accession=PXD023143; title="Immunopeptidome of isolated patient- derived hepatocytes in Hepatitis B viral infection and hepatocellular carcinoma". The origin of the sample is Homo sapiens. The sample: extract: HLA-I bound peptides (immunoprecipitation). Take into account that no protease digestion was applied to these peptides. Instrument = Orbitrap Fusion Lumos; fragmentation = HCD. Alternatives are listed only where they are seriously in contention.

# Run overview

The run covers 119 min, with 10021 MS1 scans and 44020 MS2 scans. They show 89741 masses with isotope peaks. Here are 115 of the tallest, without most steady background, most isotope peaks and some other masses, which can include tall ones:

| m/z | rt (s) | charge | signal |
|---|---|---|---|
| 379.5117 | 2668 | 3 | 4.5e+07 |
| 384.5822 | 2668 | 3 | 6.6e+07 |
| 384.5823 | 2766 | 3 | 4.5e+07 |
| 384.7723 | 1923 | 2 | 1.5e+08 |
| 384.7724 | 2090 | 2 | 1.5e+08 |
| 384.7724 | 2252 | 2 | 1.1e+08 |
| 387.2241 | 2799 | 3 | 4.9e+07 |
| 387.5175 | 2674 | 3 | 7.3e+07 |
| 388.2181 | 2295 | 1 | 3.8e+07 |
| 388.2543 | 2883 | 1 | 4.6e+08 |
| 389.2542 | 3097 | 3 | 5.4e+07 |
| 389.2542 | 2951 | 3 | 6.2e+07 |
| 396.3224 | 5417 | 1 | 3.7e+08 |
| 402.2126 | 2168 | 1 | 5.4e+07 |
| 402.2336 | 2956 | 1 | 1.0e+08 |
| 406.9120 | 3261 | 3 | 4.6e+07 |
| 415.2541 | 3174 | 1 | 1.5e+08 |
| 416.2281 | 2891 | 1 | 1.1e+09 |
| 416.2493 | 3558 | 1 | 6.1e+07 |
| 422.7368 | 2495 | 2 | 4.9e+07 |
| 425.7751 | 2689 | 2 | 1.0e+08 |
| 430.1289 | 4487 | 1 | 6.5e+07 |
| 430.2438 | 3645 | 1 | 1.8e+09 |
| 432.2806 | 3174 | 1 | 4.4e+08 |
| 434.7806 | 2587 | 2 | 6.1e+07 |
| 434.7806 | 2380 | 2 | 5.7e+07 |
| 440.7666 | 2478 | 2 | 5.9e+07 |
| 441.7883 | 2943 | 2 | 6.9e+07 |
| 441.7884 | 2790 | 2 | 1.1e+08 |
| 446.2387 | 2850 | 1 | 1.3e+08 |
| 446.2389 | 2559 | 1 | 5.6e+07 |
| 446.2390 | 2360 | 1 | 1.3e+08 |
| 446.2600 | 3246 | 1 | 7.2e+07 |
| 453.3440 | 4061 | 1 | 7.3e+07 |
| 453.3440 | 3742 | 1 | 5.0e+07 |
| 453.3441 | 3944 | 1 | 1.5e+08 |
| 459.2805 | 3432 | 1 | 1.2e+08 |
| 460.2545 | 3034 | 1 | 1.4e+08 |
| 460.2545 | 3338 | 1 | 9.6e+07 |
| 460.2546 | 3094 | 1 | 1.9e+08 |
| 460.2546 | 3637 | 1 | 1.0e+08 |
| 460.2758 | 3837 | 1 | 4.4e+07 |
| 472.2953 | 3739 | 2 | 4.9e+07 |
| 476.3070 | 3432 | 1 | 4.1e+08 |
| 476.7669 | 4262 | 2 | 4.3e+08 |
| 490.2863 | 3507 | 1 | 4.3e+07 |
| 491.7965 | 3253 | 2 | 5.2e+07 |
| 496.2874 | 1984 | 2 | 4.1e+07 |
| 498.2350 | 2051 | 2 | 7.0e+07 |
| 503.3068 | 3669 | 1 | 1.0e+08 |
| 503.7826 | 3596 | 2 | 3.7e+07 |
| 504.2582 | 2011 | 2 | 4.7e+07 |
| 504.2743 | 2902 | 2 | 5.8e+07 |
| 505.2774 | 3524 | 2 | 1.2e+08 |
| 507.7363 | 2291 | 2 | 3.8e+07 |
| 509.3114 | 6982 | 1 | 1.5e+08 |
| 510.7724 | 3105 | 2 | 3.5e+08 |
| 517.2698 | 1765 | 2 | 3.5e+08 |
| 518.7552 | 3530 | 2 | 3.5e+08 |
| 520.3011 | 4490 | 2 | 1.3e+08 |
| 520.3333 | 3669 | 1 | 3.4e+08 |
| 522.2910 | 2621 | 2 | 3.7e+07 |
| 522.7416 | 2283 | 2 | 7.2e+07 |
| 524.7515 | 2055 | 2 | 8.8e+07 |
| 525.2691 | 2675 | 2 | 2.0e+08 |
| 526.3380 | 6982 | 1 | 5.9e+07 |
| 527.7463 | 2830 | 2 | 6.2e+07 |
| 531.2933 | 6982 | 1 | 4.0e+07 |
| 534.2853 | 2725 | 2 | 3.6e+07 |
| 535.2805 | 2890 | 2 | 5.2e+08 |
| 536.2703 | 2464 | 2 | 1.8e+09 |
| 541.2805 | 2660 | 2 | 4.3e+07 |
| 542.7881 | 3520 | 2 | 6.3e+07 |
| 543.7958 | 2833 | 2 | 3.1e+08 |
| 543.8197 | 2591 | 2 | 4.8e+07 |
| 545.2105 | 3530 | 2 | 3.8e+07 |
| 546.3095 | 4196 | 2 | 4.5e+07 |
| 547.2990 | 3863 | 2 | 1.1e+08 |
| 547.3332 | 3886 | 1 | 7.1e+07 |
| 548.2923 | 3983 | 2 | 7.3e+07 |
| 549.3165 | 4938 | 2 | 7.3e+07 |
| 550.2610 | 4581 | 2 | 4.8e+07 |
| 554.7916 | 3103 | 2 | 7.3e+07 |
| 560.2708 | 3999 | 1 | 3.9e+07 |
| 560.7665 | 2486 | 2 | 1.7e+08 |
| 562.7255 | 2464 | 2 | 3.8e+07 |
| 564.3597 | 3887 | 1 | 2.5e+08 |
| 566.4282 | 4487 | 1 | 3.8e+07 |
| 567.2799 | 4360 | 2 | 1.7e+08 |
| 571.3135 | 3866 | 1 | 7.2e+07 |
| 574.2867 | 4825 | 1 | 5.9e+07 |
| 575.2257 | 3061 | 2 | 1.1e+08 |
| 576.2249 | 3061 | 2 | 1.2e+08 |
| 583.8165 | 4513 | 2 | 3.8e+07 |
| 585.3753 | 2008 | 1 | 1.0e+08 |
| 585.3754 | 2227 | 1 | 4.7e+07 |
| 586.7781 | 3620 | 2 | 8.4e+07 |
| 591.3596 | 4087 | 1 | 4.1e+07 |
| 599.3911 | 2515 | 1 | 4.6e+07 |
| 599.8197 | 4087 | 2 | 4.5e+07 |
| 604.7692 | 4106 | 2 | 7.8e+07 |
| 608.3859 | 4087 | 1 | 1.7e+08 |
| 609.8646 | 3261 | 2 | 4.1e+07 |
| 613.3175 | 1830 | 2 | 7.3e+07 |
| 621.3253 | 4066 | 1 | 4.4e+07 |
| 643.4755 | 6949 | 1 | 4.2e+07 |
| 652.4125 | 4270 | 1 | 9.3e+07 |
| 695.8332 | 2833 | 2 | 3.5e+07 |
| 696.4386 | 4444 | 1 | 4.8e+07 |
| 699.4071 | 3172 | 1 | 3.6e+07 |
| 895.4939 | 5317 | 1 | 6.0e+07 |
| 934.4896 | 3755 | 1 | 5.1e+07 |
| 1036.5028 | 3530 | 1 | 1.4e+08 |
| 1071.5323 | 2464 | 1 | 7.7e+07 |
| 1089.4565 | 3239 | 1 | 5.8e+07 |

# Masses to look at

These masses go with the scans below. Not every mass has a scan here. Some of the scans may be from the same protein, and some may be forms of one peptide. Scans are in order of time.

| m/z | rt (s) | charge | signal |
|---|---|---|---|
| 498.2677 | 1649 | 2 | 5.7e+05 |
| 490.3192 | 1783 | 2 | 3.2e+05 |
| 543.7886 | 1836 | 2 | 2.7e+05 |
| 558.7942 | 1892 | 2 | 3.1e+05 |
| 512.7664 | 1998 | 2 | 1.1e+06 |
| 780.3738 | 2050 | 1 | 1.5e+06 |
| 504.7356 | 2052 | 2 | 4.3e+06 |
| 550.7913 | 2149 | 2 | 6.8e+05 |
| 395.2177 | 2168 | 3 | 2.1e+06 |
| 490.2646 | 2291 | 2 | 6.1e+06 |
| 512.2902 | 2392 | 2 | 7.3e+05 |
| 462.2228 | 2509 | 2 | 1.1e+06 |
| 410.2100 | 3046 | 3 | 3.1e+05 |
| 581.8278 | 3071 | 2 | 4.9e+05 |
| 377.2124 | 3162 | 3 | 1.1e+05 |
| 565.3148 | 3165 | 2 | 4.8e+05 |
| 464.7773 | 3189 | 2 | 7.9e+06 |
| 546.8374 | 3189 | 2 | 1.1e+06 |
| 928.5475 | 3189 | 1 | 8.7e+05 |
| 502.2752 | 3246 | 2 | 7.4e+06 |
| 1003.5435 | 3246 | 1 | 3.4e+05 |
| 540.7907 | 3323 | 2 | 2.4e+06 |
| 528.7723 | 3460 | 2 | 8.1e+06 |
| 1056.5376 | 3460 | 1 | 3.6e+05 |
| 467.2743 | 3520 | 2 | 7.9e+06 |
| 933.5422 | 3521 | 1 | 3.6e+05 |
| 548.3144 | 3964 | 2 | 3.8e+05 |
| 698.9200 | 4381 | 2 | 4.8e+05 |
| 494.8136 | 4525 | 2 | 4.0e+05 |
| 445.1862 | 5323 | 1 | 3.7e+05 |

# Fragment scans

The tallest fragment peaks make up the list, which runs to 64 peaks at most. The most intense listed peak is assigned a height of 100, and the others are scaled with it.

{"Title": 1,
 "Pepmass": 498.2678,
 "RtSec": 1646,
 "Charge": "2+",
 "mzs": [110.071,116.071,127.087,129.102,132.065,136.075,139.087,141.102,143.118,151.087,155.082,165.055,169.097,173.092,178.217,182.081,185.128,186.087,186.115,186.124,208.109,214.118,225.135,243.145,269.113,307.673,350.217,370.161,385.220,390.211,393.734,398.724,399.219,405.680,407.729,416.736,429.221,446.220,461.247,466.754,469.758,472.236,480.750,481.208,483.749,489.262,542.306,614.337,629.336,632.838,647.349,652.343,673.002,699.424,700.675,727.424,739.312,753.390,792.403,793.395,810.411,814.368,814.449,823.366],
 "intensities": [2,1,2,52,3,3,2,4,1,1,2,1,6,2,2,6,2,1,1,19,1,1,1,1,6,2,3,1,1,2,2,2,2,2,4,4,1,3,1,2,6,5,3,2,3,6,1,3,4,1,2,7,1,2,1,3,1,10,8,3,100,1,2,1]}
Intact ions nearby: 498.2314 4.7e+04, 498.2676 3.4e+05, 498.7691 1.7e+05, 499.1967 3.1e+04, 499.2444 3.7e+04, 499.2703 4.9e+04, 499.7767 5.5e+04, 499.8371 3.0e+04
Peak labels:
m/z 136.075: immonium Y
m/z 169.097: b2-17
m/z 182.081: y1
m/z 186.124: b2
m/z 225.135: b3-18
m/z 243.145: b3
m/z 269.113: y2
m/z 307.673: b6^2
m/z 398.724: b8-18^2
m/z 399.219: b8-17^2
m/z 407.729: b8^2
m/z 429.221: int(GTNR)
m/z 461.247: y8-17^2
m/z 469.758: y8^2
m/z 489.262: precursor-18^2
m/z 614.337: b6
m/z 652.343: y5
m/z 699.424: a7
m/z 727.424: b7
m/z 753.390: y6
m/z 792.403: y7-18
m/z 810.411: y7
m/z 814.449: b8
Best candidate: GKGTNRISY - 0.99
Protein: Echinoderm microtubule-associated protein-like 1 (EML1, O00423)

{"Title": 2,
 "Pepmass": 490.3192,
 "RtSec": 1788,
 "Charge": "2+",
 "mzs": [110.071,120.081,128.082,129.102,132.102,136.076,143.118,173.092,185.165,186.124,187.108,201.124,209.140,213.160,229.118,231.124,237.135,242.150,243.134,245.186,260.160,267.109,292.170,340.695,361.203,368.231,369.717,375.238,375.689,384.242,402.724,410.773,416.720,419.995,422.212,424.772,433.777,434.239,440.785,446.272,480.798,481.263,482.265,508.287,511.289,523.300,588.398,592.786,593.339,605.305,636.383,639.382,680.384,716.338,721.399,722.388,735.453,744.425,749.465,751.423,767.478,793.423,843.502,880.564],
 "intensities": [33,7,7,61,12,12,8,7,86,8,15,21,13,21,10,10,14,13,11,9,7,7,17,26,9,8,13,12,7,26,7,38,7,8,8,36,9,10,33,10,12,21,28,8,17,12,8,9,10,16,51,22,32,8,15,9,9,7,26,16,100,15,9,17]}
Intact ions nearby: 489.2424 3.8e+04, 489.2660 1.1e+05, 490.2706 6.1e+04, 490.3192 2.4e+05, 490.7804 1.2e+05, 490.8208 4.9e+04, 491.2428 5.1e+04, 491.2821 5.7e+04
Peak labels:
m/z 110.071: immonium H
m/z 132.102: y1
m/z 185.165: a2
m/z 213.160: b2
m/z 243.134: int(EL)
m/z 245.186: y2
m/z 267.109: int(HE)
m/z 368.231: b6^2
m/z 375.238: y6-18^2
m/z 384.242: y6^2
m/z 424.772: b7^2
m/z 440.785: y7^2
m/z 508.287: int(KHEL)
m/z 511.289: y4
m/z 523.300: int(KKHE)
m/z 588.398: b5-18
m/z 639.382: y5
m/z 735.453: b6
m/z 749.465: y6-18
m/z 767.478: y6
m/z 880.564: y7
Best candidate: VIKKHELL - 0.99
Protein: General transcription factor II-I (GTF2I, P78347)

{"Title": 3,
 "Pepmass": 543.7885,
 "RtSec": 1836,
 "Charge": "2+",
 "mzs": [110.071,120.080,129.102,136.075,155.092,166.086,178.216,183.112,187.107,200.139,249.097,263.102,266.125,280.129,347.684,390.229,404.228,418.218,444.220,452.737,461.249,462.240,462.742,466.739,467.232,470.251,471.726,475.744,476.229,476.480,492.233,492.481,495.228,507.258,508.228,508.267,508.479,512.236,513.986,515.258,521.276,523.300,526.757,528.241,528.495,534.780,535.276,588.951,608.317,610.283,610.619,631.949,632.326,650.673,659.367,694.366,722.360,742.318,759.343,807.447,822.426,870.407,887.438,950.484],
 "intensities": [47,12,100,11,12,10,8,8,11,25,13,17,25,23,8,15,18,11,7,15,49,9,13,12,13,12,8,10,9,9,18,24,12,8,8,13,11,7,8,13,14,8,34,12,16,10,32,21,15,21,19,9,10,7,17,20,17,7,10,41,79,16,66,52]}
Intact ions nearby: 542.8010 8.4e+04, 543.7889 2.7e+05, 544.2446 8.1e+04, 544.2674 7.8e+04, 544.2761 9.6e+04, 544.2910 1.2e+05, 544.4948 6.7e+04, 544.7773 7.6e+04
Peak labels:
m/z 110.071: immonium H
m/z 120.080: immonium F
m/z 166.086: y1
m/z 183.112: b2-17
m/z 200.139: b2
m/z 263.102: y2-17
m/z 280.129: y2
m/z 347.684: b6^2
m/z 404.228: b7^2
m/z 444.220: y7^2
m/z 452.737: b8-17^2
m/z 461.249: b8^2
m/z 495.228: int(KDNH)
m/z 508.267: y8^2
m/z 534.780: precursor-18^2
m/z 535.276: precursor-17^2
m/z 694.366: b6
m/z 742.318: y6-17
m/z 759.343: y6
m/z 807.447: b7
m/z 870.407: y7-17
m/z 887.438: y7
Best candidate: AKKDNHLNF - 0.99
Protein: Intersectin-2 (ITSN2, Q9NZM3) (or a close relative)

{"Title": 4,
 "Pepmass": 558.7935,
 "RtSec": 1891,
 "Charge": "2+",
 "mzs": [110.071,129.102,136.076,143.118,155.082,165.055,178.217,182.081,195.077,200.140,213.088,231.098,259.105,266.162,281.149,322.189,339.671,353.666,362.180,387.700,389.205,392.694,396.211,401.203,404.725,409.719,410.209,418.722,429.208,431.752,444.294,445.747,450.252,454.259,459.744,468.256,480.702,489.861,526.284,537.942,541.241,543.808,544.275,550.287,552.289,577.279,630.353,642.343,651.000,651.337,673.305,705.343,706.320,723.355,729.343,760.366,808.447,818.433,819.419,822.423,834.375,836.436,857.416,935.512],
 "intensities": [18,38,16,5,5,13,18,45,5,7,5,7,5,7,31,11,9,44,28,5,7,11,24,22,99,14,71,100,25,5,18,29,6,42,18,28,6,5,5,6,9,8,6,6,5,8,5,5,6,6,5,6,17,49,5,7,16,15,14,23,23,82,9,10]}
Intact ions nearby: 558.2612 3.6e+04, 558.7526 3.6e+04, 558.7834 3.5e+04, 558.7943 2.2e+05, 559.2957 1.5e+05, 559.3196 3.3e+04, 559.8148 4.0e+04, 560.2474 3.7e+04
Peak labels:
m/z 110.071: immonium H
m/z 136.076: immonium Y
m/z 182.081: y1
m/z 259.105: int(SGN)
m/z 266.162: b2
m/z 281.149: y2
m/z 353.666: b7-17^2
m/z 362.180: b7^2
m/z 409.719: b8-18^2
m/z 410.209: b8-17^2
m/z 418.722: b8^2
m/z 459.744: b9-17^2
m/z 468.256: b9^2
m/z 552.289: b5
m/z 705.343: b7-18
m/z 706.320: b7-17
m/z 723.355: b7
m/z 808.447: a8
m/z 818.433: b8-18
m/z 836.436: b8
m/z 935.512: b9
Best candidate: HKQASGNIVY - 0.70; HKAQSGNIVY - 0.15
The peaks leave doubt about the order of one residue pair.
Protein: Gamma-interferon-inducible protein 16 (IFI16, Q16666), if the peptide is right

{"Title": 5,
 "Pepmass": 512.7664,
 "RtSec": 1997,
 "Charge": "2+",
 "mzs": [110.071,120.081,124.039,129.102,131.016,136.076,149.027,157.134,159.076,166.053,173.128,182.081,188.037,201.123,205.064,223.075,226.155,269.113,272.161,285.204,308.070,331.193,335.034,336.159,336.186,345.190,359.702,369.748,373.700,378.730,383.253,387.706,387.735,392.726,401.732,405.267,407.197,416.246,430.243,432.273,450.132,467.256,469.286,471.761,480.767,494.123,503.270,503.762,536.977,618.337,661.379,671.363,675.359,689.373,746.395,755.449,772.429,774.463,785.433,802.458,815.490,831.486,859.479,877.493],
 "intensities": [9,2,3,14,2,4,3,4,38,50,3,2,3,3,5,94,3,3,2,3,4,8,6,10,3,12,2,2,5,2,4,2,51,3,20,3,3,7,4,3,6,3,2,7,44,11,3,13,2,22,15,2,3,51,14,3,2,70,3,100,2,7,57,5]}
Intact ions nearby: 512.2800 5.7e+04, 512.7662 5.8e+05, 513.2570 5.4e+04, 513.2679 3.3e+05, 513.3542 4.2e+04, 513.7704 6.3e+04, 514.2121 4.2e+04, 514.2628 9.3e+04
Peak labels:
m/z 120.081: immonium F
m/z 159.076: y2-64
m/z 166.053: y1
m/z 205.064: y2-18
m/z 223.075: y2
m/z 272.161: y3-64
m/z 285.204: b2
m/z 336.159: y3
m/z 336.186: b6-18^2
m/z 345.190: b6^2
m/z 392.726: b7-18^2
m/z 401.732: b7^2
m/z 407.197: y4
m/z 430.243: b8^2
m/z 432.273: b3
m/z 480.767: precursor-64^2
m/z 503.762: precursor-18^2
m/z 618.337: b5
m/z 661.379: a6
m/z 671.363: b6-18
m/z 689.373: b6
m/z 774.463: a7
m/z 785.433: b7-17
m/z 802.458: b7
m/z 831.486: a8
m/z 859.479: b8
Best candidate: RKFGEAIGM[Oxidation] - 0.99
Protein: General transcription factor II-I (GTF2I, P78347)

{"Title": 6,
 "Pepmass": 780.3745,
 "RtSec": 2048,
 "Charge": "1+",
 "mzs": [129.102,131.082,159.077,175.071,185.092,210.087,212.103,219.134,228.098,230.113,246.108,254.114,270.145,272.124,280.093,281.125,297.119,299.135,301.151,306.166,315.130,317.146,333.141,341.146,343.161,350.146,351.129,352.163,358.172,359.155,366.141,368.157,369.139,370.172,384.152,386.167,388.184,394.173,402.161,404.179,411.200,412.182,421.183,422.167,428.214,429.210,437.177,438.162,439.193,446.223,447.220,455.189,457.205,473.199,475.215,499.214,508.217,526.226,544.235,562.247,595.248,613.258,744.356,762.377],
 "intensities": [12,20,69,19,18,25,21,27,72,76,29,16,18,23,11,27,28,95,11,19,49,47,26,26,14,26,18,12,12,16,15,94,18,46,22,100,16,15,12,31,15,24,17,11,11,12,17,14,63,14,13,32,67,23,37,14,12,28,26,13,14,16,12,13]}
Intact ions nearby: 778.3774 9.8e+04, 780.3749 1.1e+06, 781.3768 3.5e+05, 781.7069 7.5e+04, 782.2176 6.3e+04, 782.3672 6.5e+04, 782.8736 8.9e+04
Peak labels:
m/z 131.082: a2
m/z 159.077: b2
m/z 219.134: y2
m/z 228.098: int(SAS-18)
m/z 230.113: b3
m/z 246.108: int(SAS)
m/z 299.135: b4-18
m/z 306.166: y3
m/z 317.146: b4
m/z 333.141: int(SASS)
m/z 386.167: b5-18
m/z 404.179: b5
m/z 446.223: y5-18
m/z 447.220: a6
m/z 457.205: b6-18
m/z 475.215: b6
m/z 544.235: b7-18
m/z 562.247: b7
Best candidate: ASASSASSI - 0.70; SSASAASLS - 0.20
More than one peptide fits the precursor and some of the fragments.
Protein: Prostaglandin E2 receptor EP1 subtype (PTGER1, P34995), if the peptide is right

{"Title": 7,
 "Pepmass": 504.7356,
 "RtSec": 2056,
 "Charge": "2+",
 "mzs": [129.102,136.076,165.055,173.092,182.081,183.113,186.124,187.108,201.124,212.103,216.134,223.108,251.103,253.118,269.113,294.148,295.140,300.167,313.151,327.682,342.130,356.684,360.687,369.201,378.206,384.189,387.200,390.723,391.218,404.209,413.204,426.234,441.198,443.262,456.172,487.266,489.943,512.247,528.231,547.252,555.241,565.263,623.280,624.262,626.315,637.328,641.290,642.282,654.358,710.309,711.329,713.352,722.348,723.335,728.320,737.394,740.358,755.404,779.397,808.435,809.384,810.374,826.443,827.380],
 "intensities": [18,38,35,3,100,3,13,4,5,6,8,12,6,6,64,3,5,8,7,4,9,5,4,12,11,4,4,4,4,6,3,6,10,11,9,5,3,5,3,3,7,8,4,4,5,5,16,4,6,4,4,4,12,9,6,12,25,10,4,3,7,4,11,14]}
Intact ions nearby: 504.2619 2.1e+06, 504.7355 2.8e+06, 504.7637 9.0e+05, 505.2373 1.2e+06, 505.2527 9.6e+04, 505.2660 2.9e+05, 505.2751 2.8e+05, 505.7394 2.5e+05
Peak labels:
m/z 136.076: immonium Y
m/z 182.081: y1
m/z 186.124: b2
m/z 187.108: int(VS)
m/z 212.103: int(NP)
m/z 251.103: y2-18
m/z 269.113: y2
m/z 300.167: b3
m/z 342.130: int(PDE)
m/z 441.198: int(PDEV)
m/z 456.172: int(NPDE)
m/z 512.247: b5
m/z 528.231: int(PDEVS)
m/z 623.280: b6-18
m/z 624.262: b6-17
m/z 641.290: b6
m/z 722.348: b7-18
m/z 723.335: b7-17
m/z 740.358: b7
m/z 809.384: b8-18
Best candidate: GKNPDEVSY - 0.99
Protein: Pre-mRNA-splicing factor SLU7 (SLU7, O95391)

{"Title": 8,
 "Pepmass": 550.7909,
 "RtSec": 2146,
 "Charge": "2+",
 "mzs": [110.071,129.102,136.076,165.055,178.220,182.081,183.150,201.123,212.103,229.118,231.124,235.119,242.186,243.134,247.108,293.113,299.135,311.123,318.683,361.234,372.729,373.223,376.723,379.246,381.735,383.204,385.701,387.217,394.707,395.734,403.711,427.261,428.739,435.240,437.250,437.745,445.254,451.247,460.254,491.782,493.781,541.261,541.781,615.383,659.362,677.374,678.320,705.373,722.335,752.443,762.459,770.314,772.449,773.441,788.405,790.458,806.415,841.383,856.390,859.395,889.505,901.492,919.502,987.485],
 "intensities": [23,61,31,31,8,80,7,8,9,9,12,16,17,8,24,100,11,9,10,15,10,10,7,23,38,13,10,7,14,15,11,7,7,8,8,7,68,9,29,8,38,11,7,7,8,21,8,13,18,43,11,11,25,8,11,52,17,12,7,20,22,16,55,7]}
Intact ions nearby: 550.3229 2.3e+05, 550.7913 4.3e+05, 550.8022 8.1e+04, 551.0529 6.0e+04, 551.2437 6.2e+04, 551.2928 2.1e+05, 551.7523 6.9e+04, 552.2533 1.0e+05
Peak labels:
m/z 110.071: immonium H
m/z 136.076: immonium Y
m/z 182.081: y1
m/z 201.123: int(SI)
m/z 212.103: int(PN)
m/z 235.119: int(HP)
m/z 242.186: b2
m/z 243.134: int(IE)
m/z 293.113: y2-18
m/z 299.135: int(PNS)
m/z 311.123: y2
m/z 361.234: b3-18
m/z 379.246: b3
m/z 387.217: b7-17^2
m/z 395.734: b7^2
m/z 451.247: b8-18^2
m/z 460.254: b8^2
m/z 541.261: int(PNSIE)
m/z 541.781: precursor-18^2
m/z 659.362: b6-18
m/z 677.374: b6
m/z 722.335: y6
m/z 762.459: a7
m/z 772.449: b7-18
m/z 790.458: b7
m/z 841.383: y7-18
m/z 859.395: y7
m/z 901.492: b8-18
m/z 919.502: b8
m/z 987.485: y8
Best candidate: IKHPNSIEY - 0.99
Protein: Serine/threonine-protein kinase TAO1 (TAOK1, Q7L7X3)

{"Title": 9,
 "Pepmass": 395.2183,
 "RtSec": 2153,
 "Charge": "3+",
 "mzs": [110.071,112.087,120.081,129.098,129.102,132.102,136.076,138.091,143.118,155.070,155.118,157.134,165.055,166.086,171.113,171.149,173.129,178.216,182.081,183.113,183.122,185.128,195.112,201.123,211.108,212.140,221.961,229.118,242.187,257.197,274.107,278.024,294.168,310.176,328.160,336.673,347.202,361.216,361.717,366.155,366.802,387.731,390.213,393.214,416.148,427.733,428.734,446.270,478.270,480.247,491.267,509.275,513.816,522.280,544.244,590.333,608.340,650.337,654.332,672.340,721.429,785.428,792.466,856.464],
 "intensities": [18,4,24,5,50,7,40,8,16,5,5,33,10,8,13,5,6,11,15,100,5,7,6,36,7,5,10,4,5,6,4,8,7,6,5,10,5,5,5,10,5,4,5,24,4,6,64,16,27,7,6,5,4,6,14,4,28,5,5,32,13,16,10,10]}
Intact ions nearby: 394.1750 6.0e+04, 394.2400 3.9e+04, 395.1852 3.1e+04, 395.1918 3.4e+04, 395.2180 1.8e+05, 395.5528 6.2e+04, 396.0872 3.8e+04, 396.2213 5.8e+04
Peak labels:
m/z 136.076: immonium Y
m/z 182.081: y1
m/z 201.123: a2
m/z 211.108: b2-18
m/z 229.118: b2
m/z 310.176: b3-18
m/z 328.160: y5-17^2
m/z 336.673: y5^2
m/z 361.216: y6-64^2
m/z 393.214: y6^2
m/z 416.148: y3
m/z 428.734: y7^2
m/z 446.270: y8-64^2
m/z 478.270: y8^2
m/z 480.247: y4-64
m/z 491.267: int(KKM[Oxidation]S)
m/z 544.244: y4
m/z 608.340: y5-64
m/z 654.332: y5-18
m/z 672.340: y5
m/z 721.429: y6-64
m/z 785.428: y6
m/z 792.466: y7-64
m/z 856.464: y7
Best candidate: EVVAIKKM[Oxidation]SY - 0.99
Protein: Serine/threonine-protein kinase TAO1 (TAOK1, Q7L7X3) (or a close relative)

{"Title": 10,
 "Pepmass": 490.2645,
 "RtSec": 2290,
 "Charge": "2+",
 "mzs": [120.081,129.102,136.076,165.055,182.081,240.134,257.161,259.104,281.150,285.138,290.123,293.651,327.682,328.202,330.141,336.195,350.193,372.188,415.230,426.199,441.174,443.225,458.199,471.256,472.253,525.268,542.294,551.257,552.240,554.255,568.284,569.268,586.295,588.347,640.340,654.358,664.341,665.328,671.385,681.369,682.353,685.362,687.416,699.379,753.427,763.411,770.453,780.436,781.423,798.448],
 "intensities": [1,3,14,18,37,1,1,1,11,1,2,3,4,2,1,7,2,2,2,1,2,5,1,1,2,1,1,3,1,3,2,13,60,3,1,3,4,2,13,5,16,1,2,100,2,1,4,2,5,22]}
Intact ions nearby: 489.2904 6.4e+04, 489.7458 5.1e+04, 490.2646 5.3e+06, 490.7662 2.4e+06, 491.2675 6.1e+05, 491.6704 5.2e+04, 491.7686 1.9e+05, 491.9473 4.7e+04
Peak labels:
m/z 136.076: immonium Y
m/z 182.081: y1
m/z 240.134: b2-17
m/z 257.161: b2
m/z 259.104: int(SGN)
m/z 281.150: y2
m/z 285.138: b6-17^2
m/z 293.651: b6^2
m/z 328.202: b3
m/z 330.141: int(ASGN)
m/z 350.193: b7^2
m/z 372.188: int(SGNI)
m/z 415.230: b4
m/z 472.253: b5
m/z 568.284: b6-18
m/z 569.268: b6-17
m/z 586.295: b6
m/z 671.385: a7
m/z 681.369: b7-18
m/z 682.353: b7-17
m/z 699.379: b7
m/z 770.453: a8
m/z 780.436: b8-18
m/z 781.423: b8-17
m/z 798.448: b8
Best candidate: KQASGNIVY - 0.99
Protein: Gamma-interferon-inducible protein 16 (IFI16, Q16666)

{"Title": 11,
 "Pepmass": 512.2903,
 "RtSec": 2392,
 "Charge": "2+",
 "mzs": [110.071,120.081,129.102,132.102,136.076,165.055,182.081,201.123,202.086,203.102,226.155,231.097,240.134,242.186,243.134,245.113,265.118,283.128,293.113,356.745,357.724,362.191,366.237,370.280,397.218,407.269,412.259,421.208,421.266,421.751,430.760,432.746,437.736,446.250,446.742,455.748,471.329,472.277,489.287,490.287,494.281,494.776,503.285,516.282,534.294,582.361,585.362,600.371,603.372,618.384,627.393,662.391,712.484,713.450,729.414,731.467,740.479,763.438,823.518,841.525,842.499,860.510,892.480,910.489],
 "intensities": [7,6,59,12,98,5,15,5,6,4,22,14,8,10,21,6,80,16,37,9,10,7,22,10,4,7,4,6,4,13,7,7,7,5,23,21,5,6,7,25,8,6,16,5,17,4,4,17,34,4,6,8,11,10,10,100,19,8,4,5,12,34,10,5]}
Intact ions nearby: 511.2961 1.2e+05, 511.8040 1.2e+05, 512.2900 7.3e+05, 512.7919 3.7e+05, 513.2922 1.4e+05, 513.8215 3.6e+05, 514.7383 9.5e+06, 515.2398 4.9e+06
Peak labels:
m/z 132.102: y1
m/z 136.076: immonium Y
m/z 203.102: int(TE-28)
m/z 231.097: int(TE)
m/z 242.186: int(KL)
m/z 243.134: y2-18
m/z 265.118: a2
m/z 293.113: b2
m/z 357.724: y6-17^2
m/z 362.191: y3
m/z 366.237: y6^2
m/z 370.280: int(KLK)
m/z 421.208: b3
m/z 421.751: y7-18^2
m/z 430.760: y7^2
m/z 437.736: b7-18^2
m/z 446.742: b7^2
m/z 471.329: int(KLKT)
m/z 472.277: y4-18
m/z 490.287: y4
m/z 503.285: precursor-18^2
m/z 516.282: b4-18
m/z 534.294: b4
m/z 585.362: y5-18
m/z 603.372: y5
m/z 662.391: b5
m/z 713.450: y6-18
m/z 731.467: y6
m/z 763.438: b6
m/z 842.499: y7-18
m/z 860.510: y7
m/z 892.480: b7
Best candidate: YEKLKTEL - 0.99
Protein: Prenylcysteine oxidase 1 (PCYOX1, Q9UHG3)

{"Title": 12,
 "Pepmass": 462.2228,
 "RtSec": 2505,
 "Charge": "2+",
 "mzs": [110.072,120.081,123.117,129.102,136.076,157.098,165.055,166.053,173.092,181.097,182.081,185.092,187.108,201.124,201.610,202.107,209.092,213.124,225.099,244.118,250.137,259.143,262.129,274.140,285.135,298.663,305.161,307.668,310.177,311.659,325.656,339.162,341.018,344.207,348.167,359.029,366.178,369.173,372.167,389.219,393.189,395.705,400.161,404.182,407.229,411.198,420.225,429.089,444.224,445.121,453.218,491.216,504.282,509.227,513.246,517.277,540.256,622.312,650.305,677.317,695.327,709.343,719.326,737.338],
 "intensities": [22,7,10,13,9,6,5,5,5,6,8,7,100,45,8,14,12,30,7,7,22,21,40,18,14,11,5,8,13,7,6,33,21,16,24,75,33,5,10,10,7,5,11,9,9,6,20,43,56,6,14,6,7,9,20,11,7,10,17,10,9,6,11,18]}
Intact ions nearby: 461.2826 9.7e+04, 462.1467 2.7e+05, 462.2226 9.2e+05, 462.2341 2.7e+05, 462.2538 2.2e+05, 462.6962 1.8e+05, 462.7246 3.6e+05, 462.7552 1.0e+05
Peak labels:
m/z 110.072: immonium H
m/z 120.081: immonium F
m/z 187.108: y2
m/z 201.124: a2
m/z 274.140: y3
m/z 325.656: b5^2
m/z 339.162: y6-18^2
m/z 348.167: y6^2
m/z 366.178: b3
m/z 369.173: b6^2
m/z 372.167: int(FHS)
m/z 393.189: y4-18
m/z 395.705: y7-18^2
m/z 411.198: y4
m/z 453.218: precursor-18^2
m/z 509.227: int(HFHS)
m/z 513.246: b4
m/z 540.256: y5-18
m/z 622.312: a5
m/z 650.305: b5
m/z 677.317: y6-18
m/z 695.327: y6
m/z 709.343: a6
m/z 719.326: b6-18
m/z 737.338: b6
Best candidate: DIHFHSPA - 0.99
Protein: Clusterin (CLU, P10909)

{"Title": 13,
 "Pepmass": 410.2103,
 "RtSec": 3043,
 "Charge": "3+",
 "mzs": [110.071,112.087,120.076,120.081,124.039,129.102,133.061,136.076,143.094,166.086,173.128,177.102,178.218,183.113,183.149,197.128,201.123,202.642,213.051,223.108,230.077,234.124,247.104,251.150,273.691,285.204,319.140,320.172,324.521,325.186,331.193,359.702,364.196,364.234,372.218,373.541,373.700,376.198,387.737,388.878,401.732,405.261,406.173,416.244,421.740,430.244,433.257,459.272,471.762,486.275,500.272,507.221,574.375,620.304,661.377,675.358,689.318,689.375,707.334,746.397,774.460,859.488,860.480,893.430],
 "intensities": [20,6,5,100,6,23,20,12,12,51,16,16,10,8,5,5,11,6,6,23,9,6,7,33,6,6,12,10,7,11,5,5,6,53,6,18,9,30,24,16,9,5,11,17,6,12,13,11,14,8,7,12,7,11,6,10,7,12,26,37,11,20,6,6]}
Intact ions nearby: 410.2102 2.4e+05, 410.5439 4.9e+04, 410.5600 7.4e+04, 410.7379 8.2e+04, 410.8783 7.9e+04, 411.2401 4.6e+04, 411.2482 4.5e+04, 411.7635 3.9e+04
Compared with scan 5, the neutral mass is about 204.09 Da heavier. Shared peaks include scan 5's b2, b6, b7^2, b8 and b8^2.
Peak labels:
m/z 112.087: immonium R-17
m/z 120.081: immonium F
m/z 166.086: y1
m/z 223.108: y2
m/z 285.204: b2
m/z 388.878: precursor-64^3
m/z 401.732: b7^2
m/z 430.244: b8^2
m/z 661.377: a6
m/z 689.375: b6
m/z 859.488: b8
Best candidate: RKFGEAIGM[Oxidation]GF - 0.99
Protein: General transcription factor II-I (GTF2I, P78347)

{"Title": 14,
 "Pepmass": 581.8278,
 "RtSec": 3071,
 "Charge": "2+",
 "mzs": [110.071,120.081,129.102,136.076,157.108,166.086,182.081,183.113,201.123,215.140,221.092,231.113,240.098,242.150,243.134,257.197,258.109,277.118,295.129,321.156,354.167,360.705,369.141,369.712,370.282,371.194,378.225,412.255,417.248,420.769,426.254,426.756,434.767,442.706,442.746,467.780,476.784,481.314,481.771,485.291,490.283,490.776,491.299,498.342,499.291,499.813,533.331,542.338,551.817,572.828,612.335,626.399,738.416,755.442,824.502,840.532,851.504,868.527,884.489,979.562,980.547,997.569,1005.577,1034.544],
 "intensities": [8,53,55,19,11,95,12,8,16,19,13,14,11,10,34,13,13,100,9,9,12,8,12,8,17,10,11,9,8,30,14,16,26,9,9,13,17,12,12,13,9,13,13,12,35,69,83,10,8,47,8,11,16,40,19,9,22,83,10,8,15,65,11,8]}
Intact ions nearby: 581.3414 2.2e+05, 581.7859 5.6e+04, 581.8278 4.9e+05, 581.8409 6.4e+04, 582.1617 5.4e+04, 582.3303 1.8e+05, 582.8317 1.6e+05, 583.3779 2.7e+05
Peak labels:
m/z 120.081: immonium F
m/z 166.086: y1
m/z 215.140: int(EL-28)
m/z 240.098: int(QE-18)
m/z 242.150: int(LQ)
m/z 243.134: int(EL)
m/z 257.197: b2
m/z 258.109: int(QE)
m/z 277.118: y2-18
m/z 295.129: y2
m/z 369.712: b6-17^2
m/z 370.282: b3
m/z 371.194: int(QEL)
m/z 378.225: b6^2
m/z 426.254: b7-17^2
m/z 426.756: b7-17^2 isotope
m/z 434.767: b7^2
m/z 481.314: b4-17
m/z 490.283: b8-18^2
m/z 490.776: b8-17^2
m/z 498.342: b4
m/z 499.291: b8^2
m/z 572.828: precursor-18^2
m/z 626.399: b5
m/z 738.416: b6-17
m/z 755.442: b6
m/z 840.532: a7
m/z 851.504: b7-17
m/z 868.527: b7
m/z 979.562: b8-18
m/z 980.547: b8-17
m/z 997.569: b8
m/z 1034.544: y8
Best candidate: KKLQQELEF - 0.99
Protein: 26S proteasome regulatory subunit 6B (PSMC4, P43686)

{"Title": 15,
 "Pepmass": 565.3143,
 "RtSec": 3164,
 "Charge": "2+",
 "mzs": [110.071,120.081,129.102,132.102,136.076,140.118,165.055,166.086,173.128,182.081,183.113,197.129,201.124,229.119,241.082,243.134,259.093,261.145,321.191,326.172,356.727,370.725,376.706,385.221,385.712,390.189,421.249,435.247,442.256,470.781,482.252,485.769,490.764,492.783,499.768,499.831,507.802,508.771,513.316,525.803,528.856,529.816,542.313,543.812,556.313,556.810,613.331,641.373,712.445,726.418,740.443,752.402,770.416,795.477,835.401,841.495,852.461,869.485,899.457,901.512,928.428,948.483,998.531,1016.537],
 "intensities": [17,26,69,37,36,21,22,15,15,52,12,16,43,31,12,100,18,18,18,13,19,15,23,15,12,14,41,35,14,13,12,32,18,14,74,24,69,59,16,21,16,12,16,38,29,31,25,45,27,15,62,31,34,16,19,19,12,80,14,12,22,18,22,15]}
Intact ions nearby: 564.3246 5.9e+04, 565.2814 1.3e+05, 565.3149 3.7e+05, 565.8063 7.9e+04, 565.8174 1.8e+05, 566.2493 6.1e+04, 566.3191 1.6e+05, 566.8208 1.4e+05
Peak labels:
m/z 132.102: y1
m/z 201.124: a2
m/z 229.119: b2
m/z 241.082: int(EE-18)
m/z 243.134: y2-18
m/z 259.093: int(EE)
m/z 261.145: y2
m/z 321.191: b5^2
m/z 370.725: b6^2
m/z 385.221: b3
m/z 390.189: y3
m/z 435.247: b7^2
m/z 442.256: y7-18^2
m/z 490.764: b8-18^2
m/z 499.768: b8^2
m/z 507.802: y8^2
m/z 513.316: b4
m/z 556.313: precursor-18^2
m/z 556.810: precursor-18^2 isotope
m/z 641.373: b5
m/z 712.445: a6
m/z 740.443: b6
m/z 841.495: a7
m/z 852.461: b7-17
m/z 869.485: b7
m/z 901.512: y7
m/z 998.531: b8
Best candidate: DLRKQVEEL - 0.99
Protein: General transcription factor II-I (GTF2I, P78347)

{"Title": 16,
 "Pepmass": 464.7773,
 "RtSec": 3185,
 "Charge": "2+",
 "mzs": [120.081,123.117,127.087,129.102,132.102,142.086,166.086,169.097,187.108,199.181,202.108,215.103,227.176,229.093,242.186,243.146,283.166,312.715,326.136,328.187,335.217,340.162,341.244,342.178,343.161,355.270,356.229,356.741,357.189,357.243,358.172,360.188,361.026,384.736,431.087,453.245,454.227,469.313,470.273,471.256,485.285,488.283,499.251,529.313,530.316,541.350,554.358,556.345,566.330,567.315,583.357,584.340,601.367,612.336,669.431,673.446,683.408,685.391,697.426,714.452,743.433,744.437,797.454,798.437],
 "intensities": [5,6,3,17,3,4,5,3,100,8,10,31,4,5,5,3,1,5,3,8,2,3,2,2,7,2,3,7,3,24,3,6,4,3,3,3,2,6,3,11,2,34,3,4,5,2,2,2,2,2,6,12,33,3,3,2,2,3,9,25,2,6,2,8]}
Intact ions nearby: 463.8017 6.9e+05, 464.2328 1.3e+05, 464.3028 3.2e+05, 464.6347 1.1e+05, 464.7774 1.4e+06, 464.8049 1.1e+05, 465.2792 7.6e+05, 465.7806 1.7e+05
Peak labels:
m/z 132.102: y1
m/z 187.108: a2
m/z 199.181: int(II-28)
m/z 215.103: b2
m/z 227.176: int(II)
m/z 229.093: int(NN)
m/z 242.186: int(IK)
m/z 243.146: int(KN)
m/z 328.187: b3
m/z 342.178: y3-18
m/z 343.161: y3-17
m/z 355.270: int(IIK)
m/z 356.229: int(IKN)
m/z 357.189: int(KNN)
m/z 360.188: y3
m/z 469.313: int(IIKN)
m/z 470.273: y4-18
m/z 471.256: y4-17
m/z 488.283: y4
m/z 584.340: y5-17
m/z 601.367: y5
m/z 683.408: b6
m/z 697.426: y6-17
m/z 714.452: y6
m/z 797.454: b7
Best candidate: DVIIKNNL - 0.99
Protein: Guanine nucleotide-binding protein G(i) subunit alpha-2 (GNAI2, P04899) (or a close relative)

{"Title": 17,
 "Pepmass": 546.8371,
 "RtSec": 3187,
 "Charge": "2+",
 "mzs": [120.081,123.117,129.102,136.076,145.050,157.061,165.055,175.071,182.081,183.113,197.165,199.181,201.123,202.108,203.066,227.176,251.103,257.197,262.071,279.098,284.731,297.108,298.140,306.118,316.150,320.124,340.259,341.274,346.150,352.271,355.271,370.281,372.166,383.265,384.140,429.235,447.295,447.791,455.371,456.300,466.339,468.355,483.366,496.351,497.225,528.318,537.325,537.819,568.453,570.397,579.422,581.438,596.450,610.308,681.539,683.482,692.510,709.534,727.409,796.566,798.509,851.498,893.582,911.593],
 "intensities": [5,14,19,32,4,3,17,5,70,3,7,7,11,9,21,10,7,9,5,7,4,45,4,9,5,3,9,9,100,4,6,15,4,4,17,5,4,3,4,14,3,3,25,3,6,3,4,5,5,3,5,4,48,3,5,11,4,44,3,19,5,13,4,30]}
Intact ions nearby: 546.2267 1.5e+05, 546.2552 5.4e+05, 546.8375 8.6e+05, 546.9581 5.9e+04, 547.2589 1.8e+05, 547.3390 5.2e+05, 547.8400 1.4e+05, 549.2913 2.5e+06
Peak labels:
m/z 136.076: immonium Y
m/z 175.071: int(SD-28)
m/z 182.081: y1
m/z 183.113: int(IS-18)
m/z 199.181: int(II-28)
m/z 201.123: int(IS)
m/z 203.066: int(SD)
m/z 227.176: int(II)
m/z 257.197: b2
m/z 279.098: y2-18
m/z 297.108: y2
m/z 298.140: int(ISD-18)
m/z 316.150: int(ISD)
m/z 340.259: int(III)
m/z 352.271: b3-18
m/z 355.271: b6^2
m/z 370.281: b3
m/z 384.140: y3
m/z 429.235: int(IISD)
m/z 447.295: b8-18^2
m/z 447.791: b8-17^2
m/z 455.371: a4
m/z 456.300: b8^2
m/z 466.339: b4-17
m/z 468.355: int(KIII)
m/z 483.366: b4
m/z 497.225: y4
m/z 568.453: a5
m/z 579.422: b5-17
m/z 596.450: b5
m/z 610.308: y5
m/z 681.539: a6
m/z 692.510: b6-17
m/z 709.534: b6
m/z 796.566: b7
m/z 893.582: b8-18
m/z 911.593: b8
Best candidate: KKIIIISDY - 0.99
Protein: Gamma-interferon-inducible protein 16 (IFI16, Q16666)

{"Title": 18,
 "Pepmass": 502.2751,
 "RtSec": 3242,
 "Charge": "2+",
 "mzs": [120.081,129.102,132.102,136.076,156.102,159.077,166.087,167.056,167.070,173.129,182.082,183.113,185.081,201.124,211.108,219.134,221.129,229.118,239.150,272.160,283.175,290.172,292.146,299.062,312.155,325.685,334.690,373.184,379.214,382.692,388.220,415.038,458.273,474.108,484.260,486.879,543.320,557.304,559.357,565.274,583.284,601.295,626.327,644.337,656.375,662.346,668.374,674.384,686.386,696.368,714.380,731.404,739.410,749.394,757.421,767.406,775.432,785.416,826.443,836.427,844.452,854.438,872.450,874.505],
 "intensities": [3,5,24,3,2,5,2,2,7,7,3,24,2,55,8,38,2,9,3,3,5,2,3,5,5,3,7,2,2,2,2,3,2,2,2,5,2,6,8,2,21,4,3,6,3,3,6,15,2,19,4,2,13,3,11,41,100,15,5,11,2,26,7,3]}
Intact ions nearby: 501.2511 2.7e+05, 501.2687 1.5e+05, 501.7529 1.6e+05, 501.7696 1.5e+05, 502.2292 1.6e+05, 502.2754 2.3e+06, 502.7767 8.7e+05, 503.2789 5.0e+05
Peak labels:
m/z 132.102: y1
m/z 159.077: int(AS)
m/z 201.124: a2
m/z 211.108: b2-18
m/z 219.134: y2
m/z 229.118: b2
m/z 272.160: y3-18
m/z 290.172: y3
m/z 292.146: b5-18^2
m/z 312.155: b3-18
m/z 373.184: int(TDR)
m/z 379.214: y7-18^2
m/z 388.220: y7^2
m/z 559.357: y5
m/z 583.284: b5-18
m/z 601.295: b5
m/z 656.375: y6-18
m/z 674.384: y6
m/z 686.386: a6
m/z 696.368: b6-18
m/z 714.380: b6
m/z 757.421: y7-18
m/z 767.406: b7-18
m/z 775.432: y7
m/z 785.416: b7
m/z 844.452: a8
m/z 854.438: b8-18
m/z 872.450: b8
m/z 874.505: y8
Best candidate: EVTDRIASL - 0.99
Protein: Echinoderm microtubule-associated protein-like 1 (EML1, O00423)

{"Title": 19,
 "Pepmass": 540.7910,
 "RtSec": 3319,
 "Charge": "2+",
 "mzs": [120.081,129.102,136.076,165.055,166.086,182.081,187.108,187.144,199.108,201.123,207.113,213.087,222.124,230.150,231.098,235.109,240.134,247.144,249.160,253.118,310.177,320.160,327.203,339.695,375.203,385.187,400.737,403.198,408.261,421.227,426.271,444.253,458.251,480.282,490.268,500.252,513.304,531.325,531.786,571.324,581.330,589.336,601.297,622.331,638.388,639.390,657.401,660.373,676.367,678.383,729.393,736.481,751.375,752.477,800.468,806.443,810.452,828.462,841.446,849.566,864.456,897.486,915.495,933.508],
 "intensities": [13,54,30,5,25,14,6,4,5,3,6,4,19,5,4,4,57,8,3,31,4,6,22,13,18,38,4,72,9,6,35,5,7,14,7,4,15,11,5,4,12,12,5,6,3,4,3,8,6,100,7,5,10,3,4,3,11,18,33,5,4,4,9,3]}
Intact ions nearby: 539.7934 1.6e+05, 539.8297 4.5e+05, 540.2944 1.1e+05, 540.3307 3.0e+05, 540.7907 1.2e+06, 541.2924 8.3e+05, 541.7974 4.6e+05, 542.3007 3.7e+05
Peak labels:
m/z 120.081: immonium F
m/z 136.076: immonium Y
m/z 166.086: y1
m/z 187.108: int(VS)
m/z 199.108: int(PT)
m/z 222.124: b2-18
m/z 230.150: int(TK)
m/z 235.109: y2-18
m/z 240.134: b2
m/z 253.118: y2
m/z 327.203: int(PTK)
m/z 339.695: y6^2
m/z 375.203: a3
m/z 385.187: b3-18
m/z 403.198: b3
m/z 421.227: y7^2
m/z 426.271: int(PTKV)
m/z 458.251: b8^2
m/z 480.282: y4
m/z 490.268: int(KYPT)
m/z 500.252: b4
m/z 513.304: int(PTKVS)
m/z 531.786: precursor-18^2
m/z 581.330: y5
m/z 601.297: b5
m/z 660.373: y6-18
m/z 678.383: y6
m/z 729.393: b6
m/z 800.468: a7
m/z 810.452: b7-18
m/z 828.462: b7
m/z 841.446: y7
m/z 897.486: b8-18
m/z 915.495: b8
Best candidate: [Gln->pyro-Glu]-QKYPTKVSF - 0.99
Protein: InaD-like protein (PATJ, Q8NI35)

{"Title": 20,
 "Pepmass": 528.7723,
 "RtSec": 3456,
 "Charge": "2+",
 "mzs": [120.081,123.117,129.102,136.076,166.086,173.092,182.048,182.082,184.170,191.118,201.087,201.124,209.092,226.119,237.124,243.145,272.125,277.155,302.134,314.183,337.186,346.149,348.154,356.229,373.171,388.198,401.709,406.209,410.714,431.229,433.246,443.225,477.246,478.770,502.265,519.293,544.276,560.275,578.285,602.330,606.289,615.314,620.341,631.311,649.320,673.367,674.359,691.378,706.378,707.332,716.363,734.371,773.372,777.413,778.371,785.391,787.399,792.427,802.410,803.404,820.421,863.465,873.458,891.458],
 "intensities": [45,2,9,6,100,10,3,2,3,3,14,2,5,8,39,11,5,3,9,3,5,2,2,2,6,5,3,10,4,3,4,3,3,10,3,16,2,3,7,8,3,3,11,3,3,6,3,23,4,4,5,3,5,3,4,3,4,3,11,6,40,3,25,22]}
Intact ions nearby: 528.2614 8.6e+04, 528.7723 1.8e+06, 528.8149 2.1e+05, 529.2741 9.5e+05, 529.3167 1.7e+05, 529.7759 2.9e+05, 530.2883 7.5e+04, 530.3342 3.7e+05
Peak labels:
m/z 120.081: immonium F
m/z 136.076: immonium Y
m/z 166.086: y1
m/z 173.092: int(TA)
m/z 201.087: int(AE)
m/z 226.119: b2-17
m/z 237.124: y2
m/z 243.145: b2
m/z 272.125: int(AEA)
m/z 277.155: int(YL)
m/z 302.134: int(TAE)
m/z 337.186: b6-18^2
m/z 348.154: y3-18
m/z 373.171: int(TAEA)
m/z 388.198: b3-18
m/z 401.709: b7-18^2
m/z 406.209: b3
m/z 410.714: b7^2
m/z 502.265: b4-17
m/z 519.293: b4
m/z 602.330: b5-18
m/z 620.341: b5
m/z 673.367: b6-18
m/z 691.378: b6
m/z 792.427: a7
m/z 802.410: b7-18
m/z 820.421: b7
m/z 863.465: a8
m/z 891.458: b8
Best candidate: NKYLTAEAF - 0.99
Protein: Fascin (FSCN1, Q16658)

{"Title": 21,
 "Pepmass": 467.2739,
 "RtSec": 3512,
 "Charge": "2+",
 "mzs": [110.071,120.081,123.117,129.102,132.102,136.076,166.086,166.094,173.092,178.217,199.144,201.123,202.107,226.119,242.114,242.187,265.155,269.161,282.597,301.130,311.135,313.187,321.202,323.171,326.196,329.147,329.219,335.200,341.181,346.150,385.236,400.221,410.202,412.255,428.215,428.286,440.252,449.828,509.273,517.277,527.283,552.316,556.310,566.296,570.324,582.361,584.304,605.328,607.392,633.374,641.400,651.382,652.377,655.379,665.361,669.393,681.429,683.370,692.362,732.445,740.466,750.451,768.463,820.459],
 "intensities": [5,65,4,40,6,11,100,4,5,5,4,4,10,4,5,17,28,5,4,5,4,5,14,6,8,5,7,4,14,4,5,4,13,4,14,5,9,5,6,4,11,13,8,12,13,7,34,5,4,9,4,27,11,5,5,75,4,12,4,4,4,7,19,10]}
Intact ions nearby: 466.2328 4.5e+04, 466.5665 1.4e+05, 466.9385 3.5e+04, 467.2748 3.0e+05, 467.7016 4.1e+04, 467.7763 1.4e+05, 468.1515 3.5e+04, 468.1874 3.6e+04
Peak labels:
m/z 120.081: immonium F
m/z 166.086: y1
m/z 199.144: int(VV)
m/z 242.114: int(SPG)
m/z 242.187: b2
m/z 265.155: y2
m/z 313.187: int(KSP)
m/z 326.196: b7-18^2
m/z 329.147: int(SPGS)
m/z 329.219: b3
m/z 335.200: b7^2
m/z 341.181: int(PGSV)
m/z 440.252: int(PGSVV)
m/z 552.316: b6-18
m/z 570.324: b6
m/z 605.328: y6
m/z 641.400: a7
m/z 651.382: b7-18
m/z 669.393: b7
m/z 692.362: y7
m/z 740.466: a8
m/z 750.451: b8-18
m/z 768.463: b8
m/z 820.459: y8
Best candidate: LKSPGSVVF - 0.99
Protein: Renin receptor (ATP6AP2, O75787)

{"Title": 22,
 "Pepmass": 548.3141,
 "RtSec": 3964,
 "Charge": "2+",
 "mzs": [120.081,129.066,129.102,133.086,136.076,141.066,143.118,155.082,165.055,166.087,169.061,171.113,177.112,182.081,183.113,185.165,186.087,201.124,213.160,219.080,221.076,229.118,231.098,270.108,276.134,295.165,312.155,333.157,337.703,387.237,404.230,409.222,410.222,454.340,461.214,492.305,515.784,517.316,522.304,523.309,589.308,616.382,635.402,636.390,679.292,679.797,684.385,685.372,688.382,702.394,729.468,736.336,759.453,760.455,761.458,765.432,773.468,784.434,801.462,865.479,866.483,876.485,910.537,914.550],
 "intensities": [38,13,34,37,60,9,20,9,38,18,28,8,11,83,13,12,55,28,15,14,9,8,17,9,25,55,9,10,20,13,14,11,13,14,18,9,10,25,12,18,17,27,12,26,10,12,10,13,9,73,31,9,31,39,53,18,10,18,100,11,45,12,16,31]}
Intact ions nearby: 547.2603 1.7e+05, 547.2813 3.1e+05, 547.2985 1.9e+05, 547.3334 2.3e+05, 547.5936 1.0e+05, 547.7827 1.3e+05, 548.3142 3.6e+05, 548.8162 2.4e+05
Peak labels:
m/z 120.081: immonium F
m/z 136.076: immonium Y
m/z 169.061: b2-17
m/z 182.081: y1
m/z 185.165: int(IV-28)
m/z 186.087: b2
m/z 213.160: int(IV)
m/z 276.134: int(QF)
m/z 295.165: y2
m/z 333.157: b3
m/z 404.230: int(FQK)
m/z 454.340: int(KIVL)
m/z 461.214: b4
m/z 517.316: int(FQKI)
m/z 589.308: b5
m/z 684.385: b6-18
m/z 685.372: b6-17
m/z 702.394: b6
m/z 773.468: a7
m/z 784.434: b7-17
m/z 801.462: b7
m/z 910.537: y7
m/z 914.550: b8
Best candidate: GQFQKIVLY - 0.99
Protein: Clathrin heavy chain 2 (CLTCL1, P53675)

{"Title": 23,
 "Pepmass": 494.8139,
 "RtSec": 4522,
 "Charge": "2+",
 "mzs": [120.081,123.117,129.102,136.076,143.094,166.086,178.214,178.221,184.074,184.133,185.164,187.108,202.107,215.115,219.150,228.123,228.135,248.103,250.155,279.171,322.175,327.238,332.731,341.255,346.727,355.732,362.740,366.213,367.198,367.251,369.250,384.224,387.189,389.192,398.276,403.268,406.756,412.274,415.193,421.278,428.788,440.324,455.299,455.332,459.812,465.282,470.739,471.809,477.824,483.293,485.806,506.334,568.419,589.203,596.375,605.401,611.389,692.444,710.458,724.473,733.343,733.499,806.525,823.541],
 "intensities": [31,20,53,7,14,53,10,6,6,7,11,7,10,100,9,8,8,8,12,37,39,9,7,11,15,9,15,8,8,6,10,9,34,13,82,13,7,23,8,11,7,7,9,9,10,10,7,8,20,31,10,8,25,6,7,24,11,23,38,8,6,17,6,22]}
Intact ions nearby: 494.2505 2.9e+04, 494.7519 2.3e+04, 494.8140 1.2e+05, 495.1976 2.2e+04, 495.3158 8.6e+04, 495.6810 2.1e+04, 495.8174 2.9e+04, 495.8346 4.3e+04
Peak labels:
m/z 120.081: immonium F
m/z 166.086: y1
m/z 228.135: a3
m/z 341.255: int(VKL)
m/z 362.740: b7^2
m/z 366.213: b4-18
m/z 367.198: b4-17
m/z 367.251: y6^2
m/z 384.224: b4
m/z 403.268: b8-18^2
m/z 412.274: b8^2
m/z 440.324: int(VKLV)
m/z 455.299: a5
m/z 465.282: b5-18
m/z 483.293: b5
m/z 485.806: precursor-18^2
m/z 506.334: y4
m/z 605.401: y5
m/z 611.389: b6
m/z 724.473: b7
m/z 733.499: y6
m/z 823.541: b8
Best candidate: APSKVKLVF - 0.99
Protein: InaD-like protein (PATJ, Q8NI35)

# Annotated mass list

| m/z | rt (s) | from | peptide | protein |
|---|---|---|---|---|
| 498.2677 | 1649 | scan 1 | GKGTNRISY | EML1 |
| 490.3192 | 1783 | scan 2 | VIKKHELL | GTF2I |
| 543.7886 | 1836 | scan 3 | AKKDNHLNF | ITSN2 (or a close relative) |
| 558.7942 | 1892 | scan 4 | HKQASGNIVY (uncertain) | IFI16, if the peptide is right |
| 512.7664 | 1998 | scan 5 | RKFGEAIGM[Oxidation] | GTF2I |
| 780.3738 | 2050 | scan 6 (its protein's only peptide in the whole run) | ASASSASSI (uncertain) | PTGER1, if the peptide is right (rests on one peptide) |
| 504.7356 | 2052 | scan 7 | GKNPDEVSY | SLU7 |
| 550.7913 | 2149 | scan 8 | IKHPNSIEY | TAOK1 |
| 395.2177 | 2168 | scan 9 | EVVAIKKM[Oxidation]SY | TAOK1 (or a close relative) |
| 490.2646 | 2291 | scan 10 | KQASGNIVY | IFI16 |
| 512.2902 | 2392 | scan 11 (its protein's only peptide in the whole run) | YEKLKTEL | PCYOX1 (rests on one peptide) |
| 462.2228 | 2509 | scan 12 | DIHFHSPA | CLU |
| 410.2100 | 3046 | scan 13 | RKFGEAIGM[Oxidation]GF | GTF2I |
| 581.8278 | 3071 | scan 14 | KKLQQELEF | PSMC4 |
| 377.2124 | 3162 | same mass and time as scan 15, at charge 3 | DLRKQVEEL | GTF2I |
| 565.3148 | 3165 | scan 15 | DLRKQVEEL | GTF2I |
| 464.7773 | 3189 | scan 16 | DVIIKNNL | GNAI2 (or a close relative) |
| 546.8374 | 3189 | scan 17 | KKIIIISDY | IFI16 |
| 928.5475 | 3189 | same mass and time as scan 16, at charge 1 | DVIIKNNL | GNAI2 (or a close relative) |
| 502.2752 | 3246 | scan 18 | EVTDRIASL | EML1 |
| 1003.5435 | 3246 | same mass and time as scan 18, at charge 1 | EVTDRIASL | EML1 |
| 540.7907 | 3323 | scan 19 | [Gln->pyro-Glu]-QKYPTKVSF | PATJ |
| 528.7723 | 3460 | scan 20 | NKYLTAEAF | FSCN1 |
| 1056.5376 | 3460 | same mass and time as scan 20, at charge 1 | NKYLTAEAF | FSCN1 |
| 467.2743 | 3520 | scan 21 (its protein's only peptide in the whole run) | LKSPGSVVF | ATP6AP2 (rests on one peptide) |
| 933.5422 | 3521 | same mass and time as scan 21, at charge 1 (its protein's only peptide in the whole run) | LKSPGSVVF | ATP6AP2 (rests on one peptide) |
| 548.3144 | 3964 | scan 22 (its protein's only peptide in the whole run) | GQFQKIVLY | CLTCL1 (rests on one peptide) |
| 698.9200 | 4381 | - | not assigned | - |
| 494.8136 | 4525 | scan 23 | APSKVKLVF | PATJ |
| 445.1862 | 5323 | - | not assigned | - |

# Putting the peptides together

- Scans 1 and 18: 2 peptides of Echinoderm microtubule-associated protein-like 1 (EML1, O00423). These scans cover residues 33-41 and 445-453 of its 815 residues.
- Scans 2, 5, 13 and 15: 4 peptides of General transcription factor II-I (GTF2I, P78347). These scans cover residues 360-368, 432-439 and 878-888 of its 998 residues.
- Scans 8 and 9: 2 peptides of Serine/threonine-protein kinase TAO1 (TAOK1, Q7L7X3). These scans cover residues 52-61 and 83-91 of its 1001 residues. 1 of the peptides could also come from a close relative.
- Scans 10 and 17: 2 peptides of Gamma-interferon-inducible protein 16 (IFI16, Q16666). These scans cover residues 256-264 and 309-317 of its 785 residues. Scan 4 may belong here too.
- Scans 19 and 23: 2 peptides of InaD-like protein (PATJ, Q8NI35). These scans cover residues 1310-1318 and 1383-1391 of its 1801 residues.